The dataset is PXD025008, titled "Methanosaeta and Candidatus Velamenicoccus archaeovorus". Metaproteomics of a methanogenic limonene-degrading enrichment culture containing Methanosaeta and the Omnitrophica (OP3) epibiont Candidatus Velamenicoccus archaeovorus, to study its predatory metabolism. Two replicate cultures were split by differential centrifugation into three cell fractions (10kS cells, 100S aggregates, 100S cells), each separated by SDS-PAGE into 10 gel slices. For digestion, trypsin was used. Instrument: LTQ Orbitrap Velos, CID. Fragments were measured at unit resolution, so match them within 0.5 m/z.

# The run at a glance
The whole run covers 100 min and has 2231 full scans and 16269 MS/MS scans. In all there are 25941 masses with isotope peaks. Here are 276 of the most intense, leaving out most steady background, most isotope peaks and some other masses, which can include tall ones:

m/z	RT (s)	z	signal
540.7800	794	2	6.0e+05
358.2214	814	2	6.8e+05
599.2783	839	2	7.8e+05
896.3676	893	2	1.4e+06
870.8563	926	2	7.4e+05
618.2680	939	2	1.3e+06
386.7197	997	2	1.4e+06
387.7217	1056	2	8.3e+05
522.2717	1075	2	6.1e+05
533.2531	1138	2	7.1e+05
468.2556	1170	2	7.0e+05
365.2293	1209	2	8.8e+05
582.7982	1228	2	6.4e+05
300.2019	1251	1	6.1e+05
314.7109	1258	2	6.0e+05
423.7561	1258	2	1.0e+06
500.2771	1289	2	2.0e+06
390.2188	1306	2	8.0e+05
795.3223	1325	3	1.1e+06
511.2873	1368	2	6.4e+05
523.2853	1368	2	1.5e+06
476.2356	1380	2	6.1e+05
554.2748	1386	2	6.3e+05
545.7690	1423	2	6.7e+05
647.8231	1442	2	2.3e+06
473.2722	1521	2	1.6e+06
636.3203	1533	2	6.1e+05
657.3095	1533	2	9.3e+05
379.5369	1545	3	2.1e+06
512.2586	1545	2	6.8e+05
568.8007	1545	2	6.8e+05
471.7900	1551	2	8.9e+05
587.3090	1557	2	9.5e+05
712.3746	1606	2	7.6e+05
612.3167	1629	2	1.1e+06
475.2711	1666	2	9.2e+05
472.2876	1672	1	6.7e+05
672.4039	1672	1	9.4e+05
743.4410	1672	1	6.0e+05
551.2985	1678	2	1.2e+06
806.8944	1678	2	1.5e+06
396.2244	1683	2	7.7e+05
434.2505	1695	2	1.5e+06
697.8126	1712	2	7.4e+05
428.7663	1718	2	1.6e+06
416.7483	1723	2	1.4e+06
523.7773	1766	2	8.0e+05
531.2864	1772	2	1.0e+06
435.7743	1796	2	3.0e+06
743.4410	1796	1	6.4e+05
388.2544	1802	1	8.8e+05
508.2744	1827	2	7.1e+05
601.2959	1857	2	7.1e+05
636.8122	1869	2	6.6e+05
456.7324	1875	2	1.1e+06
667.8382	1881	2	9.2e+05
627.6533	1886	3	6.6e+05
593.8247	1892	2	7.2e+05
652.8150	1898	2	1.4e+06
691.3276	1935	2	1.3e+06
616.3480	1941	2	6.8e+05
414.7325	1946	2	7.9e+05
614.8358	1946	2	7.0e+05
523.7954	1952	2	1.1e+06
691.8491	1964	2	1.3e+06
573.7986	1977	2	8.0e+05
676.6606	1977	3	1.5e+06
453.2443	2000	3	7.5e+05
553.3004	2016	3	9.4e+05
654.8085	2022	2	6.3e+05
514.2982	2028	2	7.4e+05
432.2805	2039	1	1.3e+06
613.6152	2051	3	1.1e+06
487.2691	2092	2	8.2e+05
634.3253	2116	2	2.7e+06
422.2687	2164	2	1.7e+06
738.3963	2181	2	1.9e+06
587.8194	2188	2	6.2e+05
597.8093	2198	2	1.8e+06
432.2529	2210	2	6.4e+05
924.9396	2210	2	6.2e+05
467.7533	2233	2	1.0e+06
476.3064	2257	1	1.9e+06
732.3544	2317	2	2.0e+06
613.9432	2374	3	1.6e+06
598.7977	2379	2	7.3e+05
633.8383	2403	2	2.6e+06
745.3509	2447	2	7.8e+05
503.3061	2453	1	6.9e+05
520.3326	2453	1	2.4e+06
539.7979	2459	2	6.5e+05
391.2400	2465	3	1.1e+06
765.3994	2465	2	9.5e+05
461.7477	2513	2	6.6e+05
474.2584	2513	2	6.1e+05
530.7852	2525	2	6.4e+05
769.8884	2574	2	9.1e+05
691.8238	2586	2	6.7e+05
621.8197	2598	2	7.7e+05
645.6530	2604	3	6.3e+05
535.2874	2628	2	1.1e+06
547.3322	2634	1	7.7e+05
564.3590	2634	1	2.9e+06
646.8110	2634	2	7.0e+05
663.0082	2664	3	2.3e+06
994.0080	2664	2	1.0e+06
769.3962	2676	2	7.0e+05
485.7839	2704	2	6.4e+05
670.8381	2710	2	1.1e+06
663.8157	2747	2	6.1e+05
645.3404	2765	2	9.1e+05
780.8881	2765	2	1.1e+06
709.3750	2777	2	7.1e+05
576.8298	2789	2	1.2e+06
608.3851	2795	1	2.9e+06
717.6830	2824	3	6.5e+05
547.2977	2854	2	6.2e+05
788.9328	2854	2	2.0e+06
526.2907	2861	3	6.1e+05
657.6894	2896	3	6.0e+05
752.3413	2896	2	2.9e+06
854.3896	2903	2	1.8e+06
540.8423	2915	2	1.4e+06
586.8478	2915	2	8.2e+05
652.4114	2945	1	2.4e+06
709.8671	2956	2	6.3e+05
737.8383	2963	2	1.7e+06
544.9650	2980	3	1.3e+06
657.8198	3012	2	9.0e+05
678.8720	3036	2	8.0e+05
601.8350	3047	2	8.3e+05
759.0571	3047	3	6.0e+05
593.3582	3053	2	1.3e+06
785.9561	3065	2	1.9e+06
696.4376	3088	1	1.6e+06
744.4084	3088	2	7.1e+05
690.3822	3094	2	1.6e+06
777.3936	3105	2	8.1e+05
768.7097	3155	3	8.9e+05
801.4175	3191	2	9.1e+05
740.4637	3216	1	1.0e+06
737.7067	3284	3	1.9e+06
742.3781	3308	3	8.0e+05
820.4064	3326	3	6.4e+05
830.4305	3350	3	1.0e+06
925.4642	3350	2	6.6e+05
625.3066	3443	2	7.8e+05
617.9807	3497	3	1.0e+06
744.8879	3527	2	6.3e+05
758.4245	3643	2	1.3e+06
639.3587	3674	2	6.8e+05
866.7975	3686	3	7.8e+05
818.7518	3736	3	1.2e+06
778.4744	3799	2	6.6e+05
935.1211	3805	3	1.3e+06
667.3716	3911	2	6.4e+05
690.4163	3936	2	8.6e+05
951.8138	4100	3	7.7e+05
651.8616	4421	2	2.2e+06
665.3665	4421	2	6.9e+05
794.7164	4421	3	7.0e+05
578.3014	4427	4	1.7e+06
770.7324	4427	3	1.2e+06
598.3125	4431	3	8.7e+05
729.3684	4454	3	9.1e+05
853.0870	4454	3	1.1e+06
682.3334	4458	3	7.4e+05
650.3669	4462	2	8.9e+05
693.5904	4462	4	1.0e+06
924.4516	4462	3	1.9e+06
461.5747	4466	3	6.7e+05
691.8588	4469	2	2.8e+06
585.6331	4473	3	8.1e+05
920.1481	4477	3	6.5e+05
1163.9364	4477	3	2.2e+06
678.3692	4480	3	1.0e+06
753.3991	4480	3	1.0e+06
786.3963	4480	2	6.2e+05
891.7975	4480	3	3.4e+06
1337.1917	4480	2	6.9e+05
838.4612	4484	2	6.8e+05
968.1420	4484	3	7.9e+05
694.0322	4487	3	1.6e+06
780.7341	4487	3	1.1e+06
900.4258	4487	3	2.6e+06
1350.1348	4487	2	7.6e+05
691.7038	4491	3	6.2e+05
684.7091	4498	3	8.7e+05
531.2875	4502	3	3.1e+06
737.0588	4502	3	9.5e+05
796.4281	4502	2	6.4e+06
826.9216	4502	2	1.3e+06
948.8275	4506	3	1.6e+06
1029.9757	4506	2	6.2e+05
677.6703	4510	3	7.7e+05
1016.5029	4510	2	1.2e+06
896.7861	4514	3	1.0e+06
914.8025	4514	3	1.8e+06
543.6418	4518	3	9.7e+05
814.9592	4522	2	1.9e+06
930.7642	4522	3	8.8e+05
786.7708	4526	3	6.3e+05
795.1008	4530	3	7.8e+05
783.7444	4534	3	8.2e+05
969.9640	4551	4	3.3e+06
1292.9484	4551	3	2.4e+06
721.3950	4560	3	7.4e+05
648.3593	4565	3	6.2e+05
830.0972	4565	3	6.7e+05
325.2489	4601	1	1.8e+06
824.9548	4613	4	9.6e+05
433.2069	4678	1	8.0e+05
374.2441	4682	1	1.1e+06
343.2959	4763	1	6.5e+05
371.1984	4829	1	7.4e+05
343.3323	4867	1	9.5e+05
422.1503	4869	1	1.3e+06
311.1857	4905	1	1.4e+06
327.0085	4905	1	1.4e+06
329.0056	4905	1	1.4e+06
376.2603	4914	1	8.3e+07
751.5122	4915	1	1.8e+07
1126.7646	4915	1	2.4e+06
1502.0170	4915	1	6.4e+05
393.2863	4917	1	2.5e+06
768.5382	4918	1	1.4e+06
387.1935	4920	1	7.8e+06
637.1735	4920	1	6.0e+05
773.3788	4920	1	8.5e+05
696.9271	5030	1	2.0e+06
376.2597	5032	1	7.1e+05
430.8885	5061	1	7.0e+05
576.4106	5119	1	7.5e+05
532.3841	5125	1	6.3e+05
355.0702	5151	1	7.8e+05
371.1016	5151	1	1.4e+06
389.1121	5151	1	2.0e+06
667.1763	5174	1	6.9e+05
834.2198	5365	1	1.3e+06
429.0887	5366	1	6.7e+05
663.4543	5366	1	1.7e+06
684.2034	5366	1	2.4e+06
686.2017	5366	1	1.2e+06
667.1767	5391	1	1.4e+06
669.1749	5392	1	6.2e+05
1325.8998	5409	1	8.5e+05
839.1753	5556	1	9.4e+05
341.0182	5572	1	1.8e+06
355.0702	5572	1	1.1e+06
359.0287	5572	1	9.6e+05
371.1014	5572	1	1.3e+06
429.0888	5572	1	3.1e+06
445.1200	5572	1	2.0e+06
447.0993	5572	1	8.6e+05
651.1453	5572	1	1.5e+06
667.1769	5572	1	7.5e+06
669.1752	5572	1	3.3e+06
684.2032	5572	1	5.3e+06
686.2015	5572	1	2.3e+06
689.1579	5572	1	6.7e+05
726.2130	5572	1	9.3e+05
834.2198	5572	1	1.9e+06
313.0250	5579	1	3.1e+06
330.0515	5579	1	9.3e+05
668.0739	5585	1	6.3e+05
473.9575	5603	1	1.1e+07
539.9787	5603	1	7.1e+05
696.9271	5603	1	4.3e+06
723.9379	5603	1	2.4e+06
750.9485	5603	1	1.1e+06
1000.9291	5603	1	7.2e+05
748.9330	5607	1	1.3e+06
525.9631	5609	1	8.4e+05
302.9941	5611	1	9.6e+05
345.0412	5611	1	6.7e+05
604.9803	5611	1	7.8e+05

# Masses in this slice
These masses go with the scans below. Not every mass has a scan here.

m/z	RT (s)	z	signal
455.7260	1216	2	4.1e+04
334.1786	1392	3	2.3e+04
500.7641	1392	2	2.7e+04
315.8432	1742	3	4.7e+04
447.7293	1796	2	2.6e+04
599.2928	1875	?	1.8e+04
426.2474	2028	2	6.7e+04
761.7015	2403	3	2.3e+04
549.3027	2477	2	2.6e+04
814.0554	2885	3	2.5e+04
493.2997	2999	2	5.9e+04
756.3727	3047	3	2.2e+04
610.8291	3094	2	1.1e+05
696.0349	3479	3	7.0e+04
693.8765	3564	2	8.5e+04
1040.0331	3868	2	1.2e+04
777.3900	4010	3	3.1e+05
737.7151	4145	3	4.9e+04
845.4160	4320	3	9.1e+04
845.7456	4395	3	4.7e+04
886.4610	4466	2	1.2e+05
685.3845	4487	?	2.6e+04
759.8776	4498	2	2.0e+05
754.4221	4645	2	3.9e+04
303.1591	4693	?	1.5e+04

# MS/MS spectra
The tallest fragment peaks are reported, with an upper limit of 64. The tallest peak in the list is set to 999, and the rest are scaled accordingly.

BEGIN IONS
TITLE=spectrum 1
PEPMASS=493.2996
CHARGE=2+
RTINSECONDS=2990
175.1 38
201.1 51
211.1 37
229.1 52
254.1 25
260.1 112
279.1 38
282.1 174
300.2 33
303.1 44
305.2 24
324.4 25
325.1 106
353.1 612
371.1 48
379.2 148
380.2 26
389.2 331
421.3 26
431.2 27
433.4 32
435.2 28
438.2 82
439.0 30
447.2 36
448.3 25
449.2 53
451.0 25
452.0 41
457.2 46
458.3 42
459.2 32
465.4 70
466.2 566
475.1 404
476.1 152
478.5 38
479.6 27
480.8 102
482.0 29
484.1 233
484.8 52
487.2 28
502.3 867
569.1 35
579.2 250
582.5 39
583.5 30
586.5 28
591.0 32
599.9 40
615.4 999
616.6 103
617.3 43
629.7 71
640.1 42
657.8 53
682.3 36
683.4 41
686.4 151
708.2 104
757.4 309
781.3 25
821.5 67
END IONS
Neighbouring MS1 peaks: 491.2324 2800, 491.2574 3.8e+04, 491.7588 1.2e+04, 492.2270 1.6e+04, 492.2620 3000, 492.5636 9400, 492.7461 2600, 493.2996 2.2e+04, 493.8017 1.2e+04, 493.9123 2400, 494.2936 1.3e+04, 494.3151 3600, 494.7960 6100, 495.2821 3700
Fragment ions: 260.1 is y2, 389.2 is y3, 502.3 is y4, 615.4 is y5, 686.4 is y6, 757.4 is y7, 379.2 is y7^2+, 229.1 is b2, 300.2 is b3, 211.1 is b2-18, 282.1 is b3-18, 353.1 is b4-18, 466.2 is b5-18, 579.2 is b6-18, 821.5 is b8-18, 201.1 is a2, 616.6 is y5 isotope
Possible sequences:
  EVAALLEIK [secure, 99%]

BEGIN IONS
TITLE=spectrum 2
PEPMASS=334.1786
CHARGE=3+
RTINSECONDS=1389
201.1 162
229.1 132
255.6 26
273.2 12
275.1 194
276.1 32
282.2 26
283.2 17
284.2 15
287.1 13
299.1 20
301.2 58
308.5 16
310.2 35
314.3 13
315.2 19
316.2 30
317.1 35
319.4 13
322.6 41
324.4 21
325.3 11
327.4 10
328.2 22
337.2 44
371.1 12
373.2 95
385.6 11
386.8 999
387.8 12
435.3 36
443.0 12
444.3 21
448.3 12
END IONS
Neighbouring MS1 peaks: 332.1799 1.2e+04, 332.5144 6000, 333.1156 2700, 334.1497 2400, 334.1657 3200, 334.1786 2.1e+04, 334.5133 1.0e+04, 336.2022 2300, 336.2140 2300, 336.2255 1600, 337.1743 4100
Fragment ions: 373.2 is y3, 337.2 is y5^2+, 386.8 is y6^2+, 229.1 is b2, 310.2 is b3-18, 201.1 is a2
Possible sequences:
  DLVYHPTR [secure, 99%]

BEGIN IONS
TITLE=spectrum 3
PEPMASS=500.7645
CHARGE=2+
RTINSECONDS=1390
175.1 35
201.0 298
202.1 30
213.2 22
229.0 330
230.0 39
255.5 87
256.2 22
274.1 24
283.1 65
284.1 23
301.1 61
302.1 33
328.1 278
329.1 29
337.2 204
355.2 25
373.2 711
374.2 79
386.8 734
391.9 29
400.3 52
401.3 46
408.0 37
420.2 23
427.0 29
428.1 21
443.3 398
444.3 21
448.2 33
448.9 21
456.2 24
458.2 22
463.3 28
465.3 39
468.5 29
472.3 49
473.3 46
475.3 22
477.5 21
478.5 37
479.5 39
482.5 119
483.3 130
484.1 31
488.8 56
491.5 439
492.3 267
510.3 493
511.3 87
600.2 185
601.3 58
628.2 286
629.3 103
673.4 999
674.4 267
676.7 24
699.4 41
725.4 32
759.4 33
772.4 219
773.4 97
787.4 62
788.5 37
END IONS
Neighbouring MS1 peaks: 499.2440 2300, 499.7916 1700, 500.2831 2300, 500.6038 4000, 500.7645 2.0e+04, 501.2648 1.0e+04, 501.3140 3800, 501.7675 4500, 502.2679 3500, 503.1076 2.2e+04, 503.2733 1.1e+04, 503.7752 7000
The same neutral mass as scan 2, at another charge and at about the same time. The peaks in common include that scan's b2, y3, y5^2+ and y6^2+.
Fragment ions: 175.1 is y1, 373.2 is y3, 510.3 is y4, 255.5 is y4^2+, 673.4 is y5, 337.2 is y5^2+, 772.4 is y6, 386.8 is y6^2+, 443.3 is y7^2+, 229.0 is b2, 328.1 is b3, 628.2 is b5, 725.4 is b6, 355.2 is y3-18, 201.0 is a2, 463.3 is a4, 600.2 is a5, 491.5 is parent-18^2+, 374.2 is y3 isotope, 511.3 is y4 isotope, 629.3 is b5 isotope, 674.4 is y5 isotope, 773.4 is y6 isotope
Possible sequences:
  DLVYHPTR [secure, 99%]

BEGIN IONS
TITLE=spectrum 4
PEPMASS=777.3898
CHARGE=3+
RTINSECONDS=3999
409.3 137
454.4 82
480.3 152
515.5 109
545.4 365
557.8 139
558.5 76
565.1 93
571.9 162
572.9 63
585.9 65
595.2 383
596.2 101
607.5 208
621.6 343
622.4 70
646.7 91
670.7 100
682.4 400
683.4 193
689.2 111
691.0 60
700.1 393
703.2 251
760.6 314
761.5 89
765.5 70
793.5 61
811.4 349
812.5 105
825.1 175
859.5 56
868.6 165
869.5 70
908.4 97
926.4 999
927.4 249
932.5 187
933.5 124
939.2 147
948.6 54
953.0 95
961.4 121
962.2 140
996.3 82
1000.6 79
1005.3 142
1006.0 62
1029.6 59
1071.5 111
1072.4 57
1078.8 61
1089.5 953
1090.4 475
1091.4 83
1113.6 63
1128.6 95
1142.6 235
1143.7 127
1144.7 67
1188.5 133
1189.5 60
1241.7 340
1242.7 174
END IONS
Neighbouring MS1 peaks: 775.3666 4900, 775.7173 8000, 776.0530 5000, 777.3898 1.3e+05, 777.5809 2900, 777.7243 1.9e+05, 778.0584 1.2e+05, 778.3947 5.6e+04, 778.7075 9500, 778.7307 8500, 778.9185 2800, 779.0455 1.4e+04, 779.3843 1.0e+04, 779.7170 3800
Fragment ions: 409.3 is y3, 480.3 is y4, 682.4 is y6, 811.4 is y7, 926.4 is y8, 1089.5 is y9, 545.4 is y9^2+, 1188.5 is y10, 700.1 is y12^2+, 939.2 is y16^2+, 454.4 is b4, 932.5 is b8, 1029.6 is b9, 515.5 is b9^2+, 1142.6 is b10, 571.9 is b10^2+, 1241.7 is b11, 621.6 is b11^2+, 703.2 is b12^2+, 760.6 is b13^2+, 825.1 is b14^2+, 868.6 is b15^2+, 961.4 is b17^2+, 1005.3 is b18^2+, 1078.8 is b19^2+, 793.5 is y7-18, 908.4 is y8-18, 1071.5 is y9-18, 585.9 is y10-18^2+, 691.0 is y12-18^2+, 859.5 is b15-18^2+, 595.2 is y5 or y10^2+, 683.4 is y6 isotope, 812.5 is y7 isotope, 927.4 is y8 isotope, 933.5 is b8 isotope, 1090.4 is y9 isotope, 1143.7 is b10 isotope, 1189.5 is y10 isotope, 1242.7 is b11 isotope
Possible sequences:
  IKIVSEDFPLVYDESDASFR [secure, 99%]

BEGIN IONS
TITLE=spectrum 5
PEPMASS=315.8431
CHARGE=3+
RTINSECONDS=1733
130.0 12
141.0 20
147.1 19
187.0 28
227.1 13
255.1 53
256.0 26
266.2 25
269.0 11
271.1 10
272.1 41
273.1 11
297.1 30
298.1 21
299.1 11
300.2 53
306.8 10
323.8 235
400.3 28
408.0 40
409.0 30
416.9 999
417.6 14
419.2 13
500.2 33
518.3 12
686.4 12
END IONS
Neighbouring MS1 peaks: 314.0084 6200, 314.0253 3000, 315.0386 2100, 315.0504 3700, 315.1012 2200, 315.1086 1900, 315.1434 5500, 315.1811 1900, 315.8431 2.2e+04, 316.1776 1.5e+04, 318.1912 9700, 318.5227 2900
Fragment ions: 266.2 is y4^2+, 323.8 is y5^2+, 416.9 is y6^2+, 300.2 is b2, 400.3 is b6^2+, 272.1 is a2
Possible sequences:
  LWDRIDK [secure, 99%]

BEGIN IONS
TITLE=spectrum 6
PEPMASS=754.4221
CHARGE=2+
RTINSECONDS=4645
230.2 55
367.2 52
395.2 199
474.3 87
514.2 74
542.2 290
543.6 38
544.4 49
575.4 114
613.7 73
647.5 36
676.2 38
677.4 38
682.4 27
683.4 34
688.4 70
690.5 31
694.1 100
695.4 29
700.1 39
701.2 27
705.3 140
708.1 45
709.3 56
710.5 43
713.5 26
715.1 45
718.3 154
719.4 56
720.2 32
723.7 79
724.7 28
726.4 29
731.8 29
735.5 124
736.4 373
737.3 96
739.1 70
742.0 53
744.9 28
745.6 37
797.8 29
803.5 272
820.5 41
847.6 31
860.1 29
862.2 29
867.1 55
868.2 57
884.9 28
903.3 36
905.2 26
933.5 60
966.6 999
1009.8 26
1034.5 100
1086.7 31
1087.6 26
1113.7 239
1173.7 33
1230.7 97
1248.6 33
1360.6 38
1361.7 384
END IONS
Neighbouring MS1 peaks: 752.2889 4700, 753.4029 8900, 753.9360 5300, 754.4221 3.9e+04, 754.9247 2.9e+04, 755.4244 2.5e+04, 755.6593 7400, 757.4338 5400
Fragment ions: 474.3 is y4, 575.4 is y5, 688.4 is y6, 803.5 is y7, 966.6 is y8, 1113.7 is y9, 395.2 is b4, 542.2 is b5, 705.3 is b6, 820.5 is b7, 933.5 is b8, 1034.5 is b9, 1248.6 is b11, 1361.7 is b12, 1230.7 is b11-18, 367.2 is a4, 514.2 is a5
Possible sequences:
  [-17.0265]-QGILFYDITTLLK [secure, 99%]

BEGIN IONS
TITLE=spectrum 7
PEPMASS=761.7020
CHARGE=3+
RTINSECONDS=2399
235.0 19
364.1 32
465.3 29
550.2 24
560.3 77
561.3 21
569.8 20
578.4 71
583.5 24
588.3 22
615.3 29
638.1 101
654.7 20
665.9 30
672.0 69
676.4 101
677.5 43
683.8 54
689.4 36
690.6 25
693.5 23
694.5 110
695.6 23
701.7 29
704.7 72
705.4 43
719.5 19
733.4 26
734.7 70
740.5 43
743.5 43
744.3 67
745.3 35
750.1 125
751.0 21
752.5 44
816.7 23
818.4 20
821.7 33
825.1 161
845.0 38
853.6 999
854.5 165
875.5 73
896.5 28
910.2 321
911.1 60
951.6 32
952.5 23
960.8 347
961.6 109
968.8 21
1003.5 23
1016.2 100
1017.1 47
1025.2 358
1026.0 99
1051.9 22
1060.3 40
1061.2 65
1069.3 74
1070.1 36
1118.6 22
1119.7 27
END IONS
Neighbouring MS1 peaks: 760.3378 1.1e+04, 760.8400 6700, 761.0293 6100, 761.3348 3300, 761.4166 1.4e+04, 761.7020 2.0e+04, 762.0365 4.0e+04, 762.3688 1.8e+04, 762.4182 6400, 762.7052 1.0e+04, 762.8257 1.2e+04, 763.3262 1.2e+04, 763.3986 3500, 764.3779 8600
Fragment ions: 588.3 is y5, 689.4 is y6, 818.4 is y7, 875.5 is y8, 1003.5 is y9, 1118.6 is y10, 638.1 is y11^2+, 694.5 is y12^2+, 825.1 is y14^2+, 853.6 is y15^2+, 910.2 is y16^2+, 960.8 is y17^2+, 1025.2 is y18^2+, 235.0 is b2, 364.1 is b3, 465.3 is b4, 578.4 is b5, 896.5 is b8, 583.5 is b10^2+, 733.4 is b13^2+, 1016.2 is y18-18^2+
Possible sequences:
  YAETLGNM[+15.9949]LRDQGETQEALK [secure, 99%]

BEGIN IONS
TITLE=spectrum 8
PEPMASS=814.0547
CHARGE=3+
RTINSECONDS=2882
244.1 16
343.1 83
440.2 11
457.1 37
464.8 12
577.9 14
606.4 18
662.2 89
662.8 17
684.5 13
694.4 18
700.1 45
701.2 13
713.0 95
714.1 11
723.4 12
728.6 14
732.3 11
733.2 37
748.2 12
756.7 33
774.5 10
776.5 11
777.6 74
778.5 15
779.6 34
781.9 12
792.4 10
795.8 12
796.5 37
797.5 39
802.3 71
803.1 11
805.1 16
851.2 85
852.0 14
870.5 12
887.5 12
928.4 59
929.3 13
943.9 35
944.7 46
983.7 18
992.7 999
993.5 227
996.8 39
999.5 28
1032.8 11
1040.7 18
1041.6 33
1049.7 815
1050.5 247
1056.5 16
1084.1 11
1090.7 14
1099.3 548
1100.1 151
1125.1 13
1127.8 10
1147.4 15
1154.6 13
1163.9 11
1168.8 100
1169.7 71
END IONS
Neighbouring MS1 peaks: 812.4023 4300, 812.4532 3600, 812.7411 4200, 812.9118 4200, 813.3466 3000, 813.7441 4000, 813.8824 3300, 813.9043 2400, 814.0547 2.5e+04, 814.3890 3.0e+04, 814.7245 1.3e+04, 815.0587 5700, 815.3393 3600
Fragment ions: 928.4 is y8, 713.0 is y13^2+, 777.6 is y14^2+, 851.2 is y15^2+, 943.9 is y16^2+, 992.7 is y17^2+, 662.2 is y17^3+, 1049.7 is y18^2+, 700.1 is y18^3+, 1099.3 is y19^2+, 733.2 is y19^3+, 343.1 is b3, 457.1 is b4, 756.7 is b13^2+, 796.5 is b14-18^2+, 929.3 is y8 isotope
Possible sequences:
  NEVNPWFEGRGPEPVEDNVQK [secure, 99%]

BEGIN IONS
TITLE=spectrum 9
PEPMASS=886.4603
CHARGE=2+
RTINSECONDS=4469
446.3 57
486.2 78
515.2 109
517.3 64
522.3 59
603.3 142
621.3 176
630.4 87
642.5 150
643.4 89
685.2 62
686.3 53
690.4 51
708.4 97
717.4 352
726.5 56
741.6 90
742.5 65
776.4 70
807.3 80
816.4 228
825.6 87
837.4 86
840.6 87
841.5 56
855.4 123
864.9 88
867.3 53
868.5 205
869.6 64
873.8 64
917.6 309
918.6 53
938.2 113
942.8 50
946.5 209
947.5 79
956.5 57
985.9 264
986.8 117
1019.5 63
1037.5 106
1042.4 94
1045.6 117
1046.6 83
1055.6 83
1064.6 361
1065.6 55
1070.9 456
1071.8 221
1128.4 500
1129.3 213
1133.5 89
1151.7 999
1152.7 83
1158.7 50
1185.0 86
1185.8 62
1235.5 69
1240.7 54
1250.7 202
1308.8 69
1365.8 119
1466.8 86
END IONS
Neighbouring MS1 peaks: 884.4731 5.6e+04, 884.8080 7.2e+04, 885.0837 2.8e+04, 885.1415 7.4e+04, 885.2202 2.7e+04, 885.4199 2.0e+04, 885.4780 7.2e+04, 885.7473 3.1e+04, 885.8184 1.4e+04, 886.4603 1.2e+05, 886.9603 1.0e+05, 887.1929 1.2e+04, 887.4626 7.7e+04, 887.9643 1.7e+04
Fragment ions: 446.3 is y4, 517.3 is y5, 630.4 is y6, 717.4 is y7, 816.4 is y8, 917.6 is y9, 1064.6 is y10, 1151.7 is y11, 1250.7 is y12, 1365.8 is y13, 1466.8 is y14, 522.3 is b5, 621.3 is b6, 708.4 is b7, 855.4 is b8, 956.5 is b9, 1055.6 is b10, 603.3 is b6-18, 690.4 is b7-18, 837.4 is b8-18, 1037.5 is b10-18, 1308.8 is b13-18, 918.6 is y9 isotope, 1065.6 is y10 isotope, 1152.7 is y11 isotope
Possible sequences:
  TGFTDVSFTVSLADLAK [secure, 99%]

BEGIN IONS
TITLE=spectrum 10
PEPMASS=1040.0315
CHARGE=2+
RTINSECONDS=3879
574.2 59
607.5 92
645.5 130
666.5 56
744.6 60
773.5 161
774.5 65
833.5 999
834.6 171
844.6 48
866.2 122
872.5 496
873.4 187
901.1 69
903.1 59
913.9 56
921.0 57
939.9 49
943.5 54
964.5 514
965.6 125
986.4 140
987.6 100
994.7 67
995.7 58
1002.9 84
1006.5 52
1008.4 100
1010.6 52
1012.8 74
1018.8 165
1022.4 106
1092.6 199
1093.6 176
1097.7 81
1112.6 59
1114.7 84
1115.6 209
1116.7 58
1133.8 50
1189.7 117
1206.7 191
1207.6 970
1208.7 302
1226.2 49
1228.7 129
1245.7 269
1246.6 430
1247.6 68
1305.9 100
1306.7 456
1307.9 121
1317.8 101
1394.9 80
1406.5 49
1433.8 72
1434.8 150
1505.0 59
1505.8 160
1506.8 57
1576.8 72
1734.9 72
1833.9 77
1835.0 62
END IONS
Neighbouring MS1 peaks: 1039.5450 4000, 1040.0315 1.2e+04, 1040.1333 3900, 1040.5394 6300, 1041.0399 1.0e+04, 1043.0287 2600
Fragment ions: 607.5 is y5, 833.5 is y7, 964.5 is y8, 1092.6 is y10, 1207.6 is y11, 1306.7 is y12, 1434.8 is y13, 1505.8 is y14, 1576.8 is y15, 574.2 is b5, 645.5 is b6, 773.5 is b7, 872.5 is b8, 987.6 is b9, 1115.6 is b11, 1246.6 is b12, 1734.9 is b16, 1833.9 is b17, 744.6 is y14-18^2+, 901.1 is y17-18^2+, 1097.7 is b11-18, 1228.7 is b12-18, 844.6 is a8, 774.5 is b7 isotope, 834.6 is y7 isotope, 873.4 is b8 isotope, 965.6 is y8 isotope, 1116.7 is b11 isotope, 1208.7 is y11 isotope, 1247.6 is b12 isotope, 1307.9 is y12 isotope, 1506.8 is y14 isotope, 1835.0 is b17 isotope
Possible sequences:
  FIELAAQVN[+0.9840]GAMPEYVVAR [probable, 95%]

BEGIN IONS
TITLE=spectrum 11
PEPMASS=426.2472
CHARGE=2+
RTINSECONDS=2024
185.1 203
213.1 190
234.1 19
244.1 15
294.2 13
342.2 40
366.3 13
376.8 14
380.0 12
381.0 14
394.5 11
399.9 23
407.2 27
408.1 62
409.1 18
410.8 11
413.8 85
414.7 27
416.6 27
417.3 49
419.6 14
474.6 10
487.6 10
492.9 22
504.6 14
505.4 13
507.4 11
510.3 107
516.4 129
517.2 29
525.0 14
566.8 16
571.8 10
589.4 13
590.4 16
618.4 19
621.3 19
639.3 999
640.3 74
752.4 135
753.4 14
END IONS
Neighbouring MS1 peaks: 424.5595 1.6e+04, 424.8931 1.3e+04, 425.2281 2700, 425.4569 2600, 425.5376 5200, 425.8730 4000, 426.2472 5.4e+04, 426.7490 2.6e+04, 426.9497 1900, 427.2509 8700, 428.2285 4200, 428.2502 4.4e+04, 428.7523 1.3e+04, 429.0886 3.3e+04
Fragment ions: 510.3 is y4, 639.3 is y5, 752.4 is y6, 213.1 is b2, 342.2 is b3, 185.1 is a2, 417.3 is parent-18^2+, 640.3 is y5 isotope, 753.4 is y6 isotope
Possible sequences:
  VLEYLSK [secure, 99%]

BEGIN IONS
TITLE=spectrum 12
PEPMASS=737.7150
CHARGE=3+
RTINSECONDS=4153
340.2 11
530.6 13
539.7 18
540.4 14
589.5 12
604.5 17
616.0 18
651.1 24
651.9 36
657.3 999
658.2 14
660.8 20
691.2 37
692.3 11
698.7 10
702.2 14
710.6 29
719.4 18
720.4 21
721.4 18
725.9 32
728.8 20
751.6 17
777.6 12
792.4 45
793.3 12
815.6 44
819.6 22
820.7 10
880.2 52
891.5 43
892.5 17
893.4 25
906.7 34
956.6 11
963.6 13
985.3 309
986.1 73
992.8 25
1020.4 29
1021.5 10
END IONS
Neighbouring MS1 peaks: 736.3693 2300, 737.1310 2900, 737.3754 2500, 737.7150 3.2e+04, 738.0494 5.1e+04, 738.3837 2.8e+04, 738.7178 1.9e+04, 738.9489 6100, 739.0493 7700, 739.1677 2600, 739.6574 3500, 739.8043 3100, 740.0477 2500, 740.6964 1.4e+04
Fragment ions: 691.2 is y5, 792.4 is y6, 891.5 is y7, 1020.4 is y8, 815.6 is y13^2+, 880.2 is y14^2+, 985.3 is y16^2+, 657.3 is y16^3+, 651.9 is b11-18^2+, 692.3 is y5 isotope, 793.3 is y6 isotope, 892.5 is y7 isotope, 1021.5 is y8 isotope
Possible sequences:
  EIPIEQRDPLEVTSFYFK [secure, 99%]

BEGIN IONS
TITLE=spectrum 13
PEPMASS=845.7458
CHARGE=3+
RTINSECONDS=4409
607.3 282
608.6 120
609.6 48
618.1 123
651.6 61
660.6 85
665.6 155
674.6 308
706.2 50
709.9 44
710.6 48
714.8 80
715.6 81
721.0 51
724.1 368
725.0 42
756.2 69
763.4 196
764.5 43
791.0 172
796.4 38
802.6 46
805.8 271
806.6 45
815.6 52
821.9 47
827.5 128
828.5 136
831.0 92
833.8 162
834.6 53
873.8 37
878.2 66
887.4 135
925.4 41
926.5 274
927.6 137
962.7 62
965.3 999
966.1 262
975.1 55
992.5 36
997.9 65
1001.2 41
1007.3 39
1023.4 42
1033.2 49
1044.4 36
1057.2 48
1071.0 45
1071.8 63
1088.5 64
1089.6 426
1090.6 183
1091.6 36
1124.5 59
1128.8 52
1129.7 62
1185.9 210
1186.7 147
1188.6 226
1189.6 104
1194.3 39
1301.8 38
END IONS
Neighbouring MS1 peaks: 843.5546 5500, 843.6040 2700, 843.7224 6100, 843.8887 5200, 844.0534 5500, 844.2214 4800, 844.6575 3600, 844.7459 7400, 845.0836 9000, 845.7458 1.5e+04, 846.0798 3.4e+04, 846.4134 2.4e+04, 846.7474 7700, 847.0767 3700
Fragment ions: 607.3 is y5, 763.4 is y6, 926.5 is y7, 1089.6 is y8, 1188.6 is y9, 1301.8 is y10, 651.6 is y10^2+, 962.7 is b8, 618.1 is b11^2+, 674.6 is b12^2+, 724.1 is b13^2+, 805.8 is b14^2+, 887.4 is b15^2+, 965.3 is b16^2+, 1128.8 is b19^2+, 1185.9 is b20^2+, 791.0 is b20^3+, 665.6 is b12-18^2+, 764.5 is y6 isotope, 927.6 is y7 isotope, 1090.6 is y8 isotope, 1189.6 is y9 isotope
Possible sequences:
  VPFKFDDLGSQIVYYRPDN[+0.9840]NF [favoured, 70%]
  VPFKFDDLGSQIVYYRPDNN[+0.9840]F [outside chance, 30%]

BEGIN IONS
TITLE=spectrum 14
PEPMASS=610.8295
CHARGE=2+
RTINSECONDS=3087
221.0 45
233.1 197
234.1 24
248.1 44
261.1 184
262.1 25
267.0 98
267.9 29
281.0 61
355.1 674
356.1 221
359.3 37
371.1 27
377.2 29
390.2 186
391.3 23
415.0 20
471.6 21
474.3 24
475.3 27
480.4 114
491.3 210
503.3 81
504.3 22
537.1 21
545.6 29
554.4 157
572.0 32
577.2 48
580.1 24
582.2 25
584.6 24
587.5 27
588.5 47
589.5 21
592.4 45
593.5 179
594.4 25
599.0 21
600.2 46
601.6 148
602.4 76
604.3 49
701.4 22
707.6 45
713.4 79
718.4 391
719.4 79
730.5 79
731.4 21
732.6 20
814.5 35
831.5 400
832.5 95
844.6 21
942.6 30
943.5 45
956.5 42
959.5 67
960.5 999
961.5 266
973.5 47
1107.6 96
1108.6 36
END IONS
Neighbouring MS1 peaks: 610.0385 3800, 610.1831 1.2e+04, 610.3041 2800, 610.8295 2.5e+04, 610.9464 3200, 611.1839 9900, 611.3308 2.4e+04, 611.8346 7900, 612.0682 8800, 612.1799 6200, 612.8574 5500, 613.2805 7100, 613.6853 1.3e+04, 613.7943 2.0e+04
Fragment ions: 248.1 is y2, 377.2 is y3, 491.3 is y4, 604.3 is y5, 718.4 is y6, 831.5 is y7, 960.5 is y8, 1107.6 is y9, 554.4 is y9^2+, 261.1 is b2, 390.2 is b3, 503.3 is b4, 730.5 is b6, 844.6 is b7, 973.5 is b8, 359.3 is y3-18, 474.3 is y4-17, 701.4 is y6-17, 814.5 is y7-17, 942.6 is y8-18, 943.5 is y8-17, 600.2 is b5-17, 713.4 is b6-17, 956.5 is b8-17, 233.1 is a2, 475.3 is a4, 601.6 is parent-18^2+, 391.3 is b3 isotope, 504.3 is b4 isotope, 719.4 is y6 isotope, 731.4 is b6 isotope, 832.5 is y7 isotope, 961.5 is y8 isotope, 1108.6 is y9 isotope
Possible sequences:
  IFELNLNETK [secure, 99%]

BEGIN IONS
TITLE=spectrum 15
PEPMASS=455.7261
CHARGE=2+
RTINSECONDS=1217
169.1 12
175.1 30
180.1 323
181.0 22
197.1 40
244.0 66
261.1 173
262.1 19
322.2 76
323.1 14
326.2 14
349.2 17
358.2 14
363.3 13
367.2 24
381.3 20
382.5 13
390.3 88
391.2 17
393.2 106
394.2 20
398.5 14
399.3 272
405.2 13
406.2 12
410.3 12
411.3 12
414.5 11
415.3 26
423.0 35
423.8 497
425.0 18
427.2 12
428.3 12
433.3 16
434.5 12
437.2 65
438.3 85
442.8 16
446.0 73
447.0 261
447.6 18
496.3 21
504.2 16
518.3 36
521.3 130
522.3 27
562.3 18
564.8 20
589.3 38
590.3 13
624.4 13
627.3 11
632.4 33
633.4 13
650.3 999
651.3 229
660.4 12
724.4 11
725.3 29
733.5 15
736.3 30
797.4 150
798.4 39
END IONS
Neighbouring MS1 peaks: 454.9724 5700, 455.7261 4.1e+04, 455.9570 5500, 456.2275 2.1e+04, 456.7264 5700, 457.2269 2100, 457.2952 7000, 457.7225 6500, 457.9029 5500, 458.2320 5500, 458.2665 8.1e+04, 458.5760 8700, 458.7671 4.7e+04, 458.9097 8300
Fragment ions: 175.1 is y1, 322.2 is y2, 393.2 is y3, 521.3 is y4, 650.3 is y5, 797.4 is y6, 399.3 is y6^2+, 261.1 is b2, 390.3 is b3, 518.3 is b4, 589.3 is b5, 736.3 is b6, 632.4 is y5-18, 447.0 is parent-18^2+, 391.2 is b3 isotope, 394.2 is y3 isotope, 522.3 is y4 isotope, 590.3 is b5 isotope, 633.4 is y5-18 isotope, 651.3 is y5 isotope, 798.4 is y6 isotope
Possible sequences:
  IM[+15.9949]EQAFR [secure, 99%]

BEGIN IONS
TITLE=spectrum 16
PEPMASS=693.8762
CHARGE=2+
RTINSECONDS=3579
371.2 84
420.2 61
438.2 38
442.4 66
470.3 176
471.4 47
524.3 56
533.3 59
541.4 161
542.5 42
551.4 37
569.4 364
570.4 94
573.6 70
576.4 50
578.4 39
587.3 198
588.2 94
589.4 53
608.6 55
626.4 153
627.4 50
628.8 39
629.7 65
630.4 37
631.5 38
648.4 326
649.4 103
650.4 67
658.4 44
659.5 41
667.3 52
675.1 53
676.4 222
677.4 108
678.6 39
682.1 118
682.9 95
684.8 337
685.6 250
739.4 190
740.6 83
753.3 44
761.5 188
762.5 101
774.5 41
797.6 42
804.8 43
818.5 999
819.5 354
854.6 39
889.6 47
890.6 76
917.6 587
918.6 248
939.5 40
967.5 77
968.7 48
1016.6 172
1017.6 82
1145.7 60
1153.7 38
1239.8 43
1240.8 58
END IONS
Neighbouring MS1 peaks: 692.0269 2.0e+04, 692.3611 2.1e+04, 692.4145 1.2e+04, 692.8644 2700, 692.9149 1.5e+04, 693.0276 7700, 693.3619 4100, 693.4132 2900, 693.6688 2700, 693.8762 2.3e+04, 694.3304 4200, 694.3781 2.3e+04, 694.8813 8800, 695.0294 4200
Fragment ions: 420.2 is y4, 533.3 is y5, 648.4 is y6, 761.5 is y7, 818.5 is y8, 917.6 is y9, 1016.6 is y10, 1145.7 is y11, 658.4 is y13^2+, 371.2 is b4, 470.3 is b5, 569.4 is b6, 626.4 is b7, 739.4 is b8, 854.6 is b9, 967.5 is b10, 1153.7 is b12, 551.4 is b6-18, 442.4 is a5, 541.4 is a6, 684.8 is parent-18^2+, 471.4 is b5 isotope, 570.4 is b6 isotope, 627.4 is b7 isotope, 649.4 is y6 isotope, 740.6 is b8 isotope, 762.5 is y7 isotope, 819.5 is y8 isotope, 918.6 is y9 isotope, 1017.6 is y10 isotope
Possible sequences:
  AGIEVVGIDLDASK [secure, 99%]

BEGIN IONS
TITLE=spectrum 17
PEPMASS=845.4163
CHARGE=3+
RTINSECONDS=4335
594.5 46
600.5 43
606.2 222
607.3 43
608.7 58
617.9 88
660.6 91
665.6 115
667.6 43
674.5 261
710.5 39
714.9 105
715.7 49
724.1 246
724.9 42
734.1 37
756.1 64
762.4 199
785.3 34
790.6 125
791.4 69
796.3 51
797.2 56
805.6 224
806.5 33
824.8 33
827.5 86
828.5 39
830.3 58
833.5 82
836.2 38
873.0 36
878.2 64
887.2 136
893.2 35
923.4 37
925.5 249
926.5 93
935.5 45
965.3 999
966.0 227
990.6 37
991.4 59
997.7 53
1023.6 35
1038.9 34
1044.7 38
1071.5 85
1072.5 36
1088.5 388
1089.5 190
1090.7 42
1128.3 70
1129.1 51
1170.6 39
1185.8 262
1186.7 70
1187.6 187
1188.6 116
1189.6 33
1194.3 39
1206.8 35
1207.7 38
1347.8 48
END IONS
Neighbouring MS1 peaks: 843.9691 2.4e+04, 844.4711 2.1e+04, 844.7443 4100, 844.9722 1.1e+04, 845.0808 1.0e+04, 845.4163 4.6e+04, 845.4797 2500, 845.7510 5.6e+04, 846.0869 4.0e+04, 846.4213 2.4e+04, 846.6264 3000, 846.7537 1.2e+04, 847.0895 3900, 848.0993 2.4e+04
Fragment ions: 606.2 is y5, 762.4 is y6, 925.5 is y7, 1088.5 is y8, 1187.6 is y9, 617.9 is b11^2+, 1347.8 is b12, 674.5 is b12^2+, 724.1 is b13^2+, 805.6 is b14^2+, 887.2 is b15^2+, 965.3 is b16^2+, 790.6 is b20^3+, 1170.6 is y9-17, 714.9 is y11^2+ or b13-18^2+, 1071.5 is y8-17 or b18^2+, 607.3 is y5 isotope, 926.5 is y7 isotope, 1089.5 is y8 isotope, 1188.6 is y9 isotope
Possible sequences:
  VPFKFDDLGSQIVYYRPDNNF [secure, 99%]

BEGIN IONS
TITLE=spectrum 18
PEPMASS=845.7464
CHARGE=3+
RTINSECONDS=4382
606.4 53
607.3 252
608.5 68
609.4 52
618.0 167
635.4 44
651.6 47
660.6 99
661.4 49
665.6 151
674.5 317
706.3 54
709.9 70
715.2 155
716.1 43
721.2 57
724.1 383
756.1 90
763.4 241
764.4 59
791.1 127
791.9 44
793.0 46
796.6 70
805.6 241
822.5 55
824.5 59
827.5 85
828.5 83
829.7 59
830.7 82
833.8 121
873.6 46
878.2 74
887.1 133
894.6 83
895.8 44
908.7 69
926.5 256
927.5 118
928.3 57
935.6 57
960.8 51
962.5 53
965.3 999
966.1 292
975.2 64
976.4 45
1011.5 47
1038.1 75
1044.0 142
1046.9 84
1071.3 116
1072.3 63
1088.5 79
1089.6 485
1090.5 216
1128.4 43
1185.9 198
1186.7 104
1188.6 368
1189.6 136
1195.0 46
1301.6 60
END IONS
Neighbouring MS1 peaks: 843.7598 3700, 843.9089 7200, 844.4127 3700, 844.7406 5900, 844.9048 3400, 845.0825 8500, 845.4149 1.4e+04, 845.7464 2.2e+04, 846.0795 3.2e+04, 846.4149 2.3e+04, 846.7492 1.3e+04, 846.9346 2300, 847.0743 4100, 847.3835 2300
Compared with scan 17, the neutral mass is about 0.99 Da heavier. Recurring here: that scan's b11^2+, b12^2+, b13^2+, b14^2+, b15^2+ and b16^2+.
Fragment ions: 607.3 is y5, 763.4 is y6, 926.5 is y7, 1089.6 is y8, 1188.6 is y9, 1301.6 is y10, 962.5 is b8, 618.0 is b11^2+, 674.5 is b12^2+, 724.1 is b13^2+, 805.6 is b14^2+, 887.1 is b15^2+, 965.3 is b16^2+, 1071.3 is b18^2+, 1185.9 is b20^2+, 665.6 is b12-18^2+, 764.4 is y6 isotope, 927.5 is y7 isotope, 1090.5 is y8 isotope, 1189.6 is y9 isotope
Possible sequences:
  VPFKFDDLGSQIVYYRPDN[+0.9840]NF [favoured, 65%]
  VPFKFDDLGSQIVYYRPDNN[+0.9840]F [outside chance, 30%]

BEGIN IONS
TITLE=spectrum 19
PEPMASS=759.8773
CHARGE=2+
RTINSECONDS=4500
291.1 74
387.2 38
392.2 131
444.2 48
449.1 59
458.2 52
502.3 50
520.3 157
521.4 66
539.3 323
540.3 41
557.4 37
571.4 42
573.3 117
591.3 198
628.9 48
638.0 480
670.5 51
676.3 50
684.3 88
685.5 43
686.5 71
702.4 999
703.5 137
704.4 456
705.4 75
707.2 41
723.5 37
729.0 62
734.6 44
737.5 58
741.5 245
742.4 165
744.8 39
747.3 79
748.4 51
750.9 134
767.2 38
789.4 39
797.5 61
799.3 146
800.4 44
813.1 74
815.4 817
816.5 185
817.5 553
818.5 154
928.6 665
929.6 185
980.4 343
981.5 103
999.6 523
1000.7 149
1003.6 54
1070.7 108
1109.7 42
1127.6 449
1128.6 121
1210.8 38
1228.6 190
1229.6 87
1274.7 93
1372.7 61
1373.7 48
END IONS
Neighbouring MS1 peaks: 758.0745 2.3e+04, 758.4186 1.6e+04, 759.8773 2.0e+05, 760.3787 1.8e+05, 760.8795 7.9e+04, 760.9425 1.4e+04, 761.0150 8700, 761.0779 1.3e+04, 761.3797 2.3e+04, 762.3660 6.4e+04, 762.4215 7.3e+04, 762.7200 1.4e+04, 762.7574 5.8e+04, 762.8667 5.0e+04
Fragment ions: 291.1 is y3, 539.3 is y5, 702.4 is y6, 815.4 is y7, 928.6 is y8, 999.6 is y9, 1070.7 is y10, 1274.7 is y12, 638.0 is y12^2+, 449.1 is b4, 520.3 is b5, 591.3 is b6, 704.4 is b7, 817.5 is b8, 980.4 is b9, 1228.6 is b11, 1372.7 is b13, 684.3 is y6-18, 797.5 is y7-18, 628.9 is y12-18^2+, 502.3 is b5-18, 573.3 is b6-18, 686.5 is b7-18, 676.3 is a7, 789.4 is a8, 392.2 is b3 or y4, 1127.6 is y11 or b10, 750.9 is parent-18^2+, 540.3 is y5 isotope, 685.5 is y6-18 isotope, 703.5 is y6 isotope, 705.4 is b7 isotope, 816.5 is y7 isotope, 818.5 is b8 isotope, 929.6 is y8 isotope, 981.5 is b9 isotope, 1000.7 is y9 isotope, 1229.6 is b11 isotope, 1373.7 is b13 isotope
Possible sequences:
  DEFGAALLYFTGSK [secure, 99%]

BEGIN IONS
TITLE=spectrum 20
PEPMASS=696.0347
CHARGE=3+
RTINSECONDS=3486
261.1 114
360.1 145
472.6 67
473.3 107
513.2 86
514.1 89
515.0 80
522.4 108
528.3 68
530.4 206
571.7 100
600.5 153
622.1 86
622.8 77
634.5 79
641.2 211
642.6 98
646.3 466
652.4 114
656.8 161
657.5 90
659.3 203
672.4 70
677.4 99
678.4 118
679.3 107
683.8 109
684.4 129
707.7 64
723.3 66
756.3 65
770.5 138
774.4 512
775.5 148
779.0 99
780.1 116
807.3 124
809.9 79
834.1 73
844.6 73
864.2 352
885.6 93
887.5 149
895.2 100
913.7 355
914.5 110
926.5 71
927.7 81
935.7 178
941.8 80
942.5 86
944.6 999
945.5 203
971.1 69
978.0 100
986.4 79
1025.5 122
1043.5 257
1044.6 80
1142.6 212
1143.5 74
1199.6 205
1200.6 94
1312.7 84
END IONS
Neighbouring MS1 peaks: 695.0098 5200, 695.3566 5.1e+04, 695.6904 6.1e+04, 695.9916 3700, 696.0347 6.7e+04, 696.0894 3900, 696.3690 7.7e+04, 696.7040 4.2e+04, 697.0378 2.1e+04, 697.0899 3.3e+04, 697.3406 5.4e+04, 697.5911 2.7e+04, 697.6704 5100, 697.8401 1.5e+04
Fragment ions: 261.1 is y2, 360.1 is y3, 473.3 is y4, 530.4 is y5, 659.3 is y6, 774.4 is y7, 887.5 is y8, 472.6 is y9^2+, 723.3 is y14^2+, 780.1 is y15^2+, 844.6 is y16^2+, 895.2 is y17^2+, 528.3 is b5, 770.5 is b7, 885.6 is b8, 986.4 is b9, 1142.6 is b11, 571.7 is b11^2+, 1199.6 is b12, 600.5 is b12^2+, 1312.7 is b13, 656.8 is b13^2+, 779.0 is b15^2+, 807.3 is b16^2+, 864.2 is b17^2+, 913.7 is b18^2+, 756.3 is y7-18, 926.5 is y9-18, 522.4 is y10^2+ or b10^2+, 641.2 is b6 or y6-18, 944.6 is y9 or y18^2+, 1025.5 is b10-18 or y10-18, 1043.5 is b10 or y10, 775.5 is y7 isotope, 1143.5 is b11 isotope, 1200.6 is b12 isotope
Possible sequences:
  VVVTEIEDTGVGIDEGIVNK [secure, 99%]

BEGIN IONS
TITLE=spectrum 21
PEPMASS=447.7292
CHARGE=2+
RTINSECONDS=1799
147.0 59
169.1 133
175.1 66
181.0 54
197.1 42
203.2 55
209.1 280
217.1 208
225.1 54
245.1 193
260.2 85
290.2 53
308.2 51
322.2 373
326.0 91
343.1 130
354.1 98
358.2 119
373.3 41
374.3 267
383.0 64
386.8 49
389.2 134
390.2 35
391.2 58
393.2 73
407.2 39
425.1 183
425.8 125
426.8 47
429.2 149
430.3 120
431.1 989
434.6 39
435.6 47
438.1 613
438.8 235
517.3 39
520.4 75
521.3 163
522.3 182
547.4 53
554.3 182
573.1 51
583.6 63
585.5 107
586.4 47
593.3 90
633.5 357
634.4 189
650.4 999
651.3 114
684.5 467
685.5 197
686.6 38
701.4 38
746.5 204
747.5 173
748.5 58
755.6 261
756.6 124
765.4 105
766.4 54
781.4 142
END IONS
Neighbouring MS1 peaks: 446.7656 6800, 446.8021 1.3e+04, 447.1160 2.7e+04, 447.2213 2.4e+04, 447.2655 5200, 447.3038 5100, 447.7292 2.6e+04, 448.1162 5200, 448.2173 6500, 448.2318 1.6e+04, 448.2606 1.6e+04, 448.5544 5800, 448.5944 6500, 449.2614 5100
Compared with scan 15, this peptide measures about 15.99 Da lighter. Recurring here: that scan's y1, y2, y3, y4 and y5. Moved by the same mass, divided by the ion's charge: that scan's b2 to 245.1, b3 to 374.3, y6 to 781.4, y6^2+ to 391.2.
Fragment ions: 175.1 is y1, 322.2 is y2, 393.2 is y3, 521.3 is y4, 650.4 is y5, 781.4 is y6, 391.2 is y6^2+, 245.1 is b2, 374.3 is b3, 217.1 is a2, 651.3 is y5 isotope
Possible sequences:
  IMEQAFR [secure, 99%]

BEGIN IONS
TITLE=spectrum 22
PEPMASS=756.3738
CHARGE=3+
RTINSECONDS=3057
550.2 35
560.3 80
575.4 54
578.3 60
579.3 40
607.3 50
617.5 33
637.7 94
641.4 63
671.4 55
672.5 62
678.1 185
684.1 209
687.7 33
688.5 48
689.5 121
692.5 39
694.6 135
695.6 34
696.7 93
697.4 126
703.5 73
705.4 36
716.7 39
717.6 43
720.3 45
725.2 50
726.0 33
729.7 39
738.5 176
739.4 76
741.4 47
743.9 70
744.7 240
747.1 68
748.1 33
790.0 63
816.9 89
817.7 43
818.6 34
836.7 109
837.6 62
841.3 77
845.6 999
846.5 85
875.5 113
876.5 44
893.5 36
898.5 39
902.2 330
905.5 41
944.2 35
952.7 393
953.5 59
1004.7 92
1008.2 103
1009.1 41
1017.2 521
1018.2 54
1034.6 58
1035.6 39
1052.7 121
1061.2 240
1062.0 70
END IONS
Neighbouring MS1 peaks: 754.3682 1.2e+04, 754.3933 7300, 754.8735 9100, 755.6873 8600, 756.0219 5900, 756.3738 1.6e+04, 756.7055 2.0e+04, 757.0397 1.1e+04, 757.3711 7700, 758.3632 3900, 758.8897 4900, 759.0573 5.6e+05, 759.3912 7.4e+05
Relative to scan 7, the neutral mass is about 15.98 Da lighter. Recurring here: that scan's b5, y6, y8, y11^2+ and y12^2+. Moved by the same mass, divided by the ion's charge: scan 7's y14^2+ to 816.9, y15^2+ to 845.6, y16^2+ to 902.2, y17^2+ to 952.7, y18^2+ to 1017.2.
Fragment ions: 689.5 is y6, 875.5 is y8, 637.7 is y11^2+, 694.6 is y12^2+, 816.9 is y14^2+, 845.6 is y15^2+, 902.2 is y16^2+, 952.7 is y17^2+, 1017.2 is y18^2+, 1052.7 is y19^2+, 578.3 is b5, 1004.7 is b18^2+, 1061.2 is b19^2+, 1008.2 is y18-18^2+, 876.5 is y8 isotope
Possible sequences:
  YAETLGNMLRDQGETQEALK [secure, 99%]

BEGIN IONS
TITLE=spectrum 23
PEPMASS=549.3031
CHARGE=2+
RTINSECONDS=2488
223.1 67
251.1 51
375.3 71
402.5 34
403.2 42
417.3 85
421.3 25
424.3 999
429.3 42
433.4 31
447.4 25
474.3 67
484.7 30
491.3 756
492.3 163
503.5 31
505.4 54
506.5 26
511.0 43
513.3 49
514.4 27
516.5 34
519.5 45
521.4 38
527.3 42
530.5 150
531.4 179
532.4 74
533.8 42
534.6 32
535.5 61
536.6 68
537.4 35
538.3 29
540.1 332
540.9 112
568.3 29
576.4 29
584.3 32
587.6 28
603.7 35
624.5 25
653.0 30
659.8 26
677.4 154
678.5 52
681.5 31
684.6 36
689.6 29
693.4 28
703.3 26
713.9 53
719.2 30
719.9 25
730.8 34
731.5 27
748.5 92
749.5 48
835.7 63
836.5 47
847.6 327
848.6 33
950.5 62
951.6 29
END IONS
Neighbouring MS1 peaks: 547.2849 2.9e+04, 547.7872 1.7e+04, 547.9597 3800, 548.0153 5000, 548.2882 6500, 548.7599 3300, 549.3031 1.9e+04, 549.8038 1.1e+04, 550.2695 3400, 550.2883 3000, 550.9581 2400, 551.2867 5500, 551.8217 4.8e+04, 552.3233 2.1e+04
Fragment ions: 375.3 is y3, 474.3 is y4, 847.6 is y7, 424.3 is y7^2+, 251.1 is b2, 223.1 is a2, 540.1 is parent-18^2+, 848.6 is y7 isotope
Possible sequences:
  SYPYIVVTR [uncertain, 40%]

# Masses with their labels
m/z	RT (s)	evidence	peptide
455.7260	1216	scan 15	IM[+15.9949]EQAFR
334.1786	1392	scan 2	DLVYHPTR
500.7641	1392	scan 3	DLVYHPTR
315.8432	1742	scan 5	LWDRIDK
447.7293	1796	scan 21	IMEQAFR
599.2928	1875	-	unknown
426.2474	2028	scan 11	VLEYLSK
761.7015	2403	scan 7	YAETLGNM[+15.9949]LRDQGETQEALK
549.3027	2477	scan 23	SYPYIVVTR (only a guess)
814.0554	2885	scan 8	NEVNPWFEGRGPEPVEDNVQK
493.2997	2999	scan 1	EVAALLEIK
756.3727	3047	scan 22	YAETLGNMLRDQGETQEALK
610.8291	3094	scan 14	IFELNLNETK
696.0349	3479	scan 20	VVVTEIEDTGVGIDEGIVNK
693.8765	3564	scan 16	AGIEVVGIDLDASK
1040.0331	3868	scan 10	FIELAAQVN[+0.9840]GAMPEYVVAR
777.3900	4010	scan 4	IKIVSEDFPLVYDESDASFR
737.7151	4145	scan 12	EIPIEQRDPLEVTSFYFK
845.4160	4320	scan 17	VPFKFDDLGSQIVYYRPDNNF
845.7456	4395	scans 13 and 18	VPFKFDDLGSQIVYYRPDN[+0.9840]NF (site uncertain)
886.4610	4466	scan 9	TGFTDVSFTVSLADLAK
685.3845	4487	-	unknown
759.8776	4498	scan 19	DEFGAALLYFTGSK
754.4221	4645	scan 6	[-17.0265]-QGILFYDITTLLK
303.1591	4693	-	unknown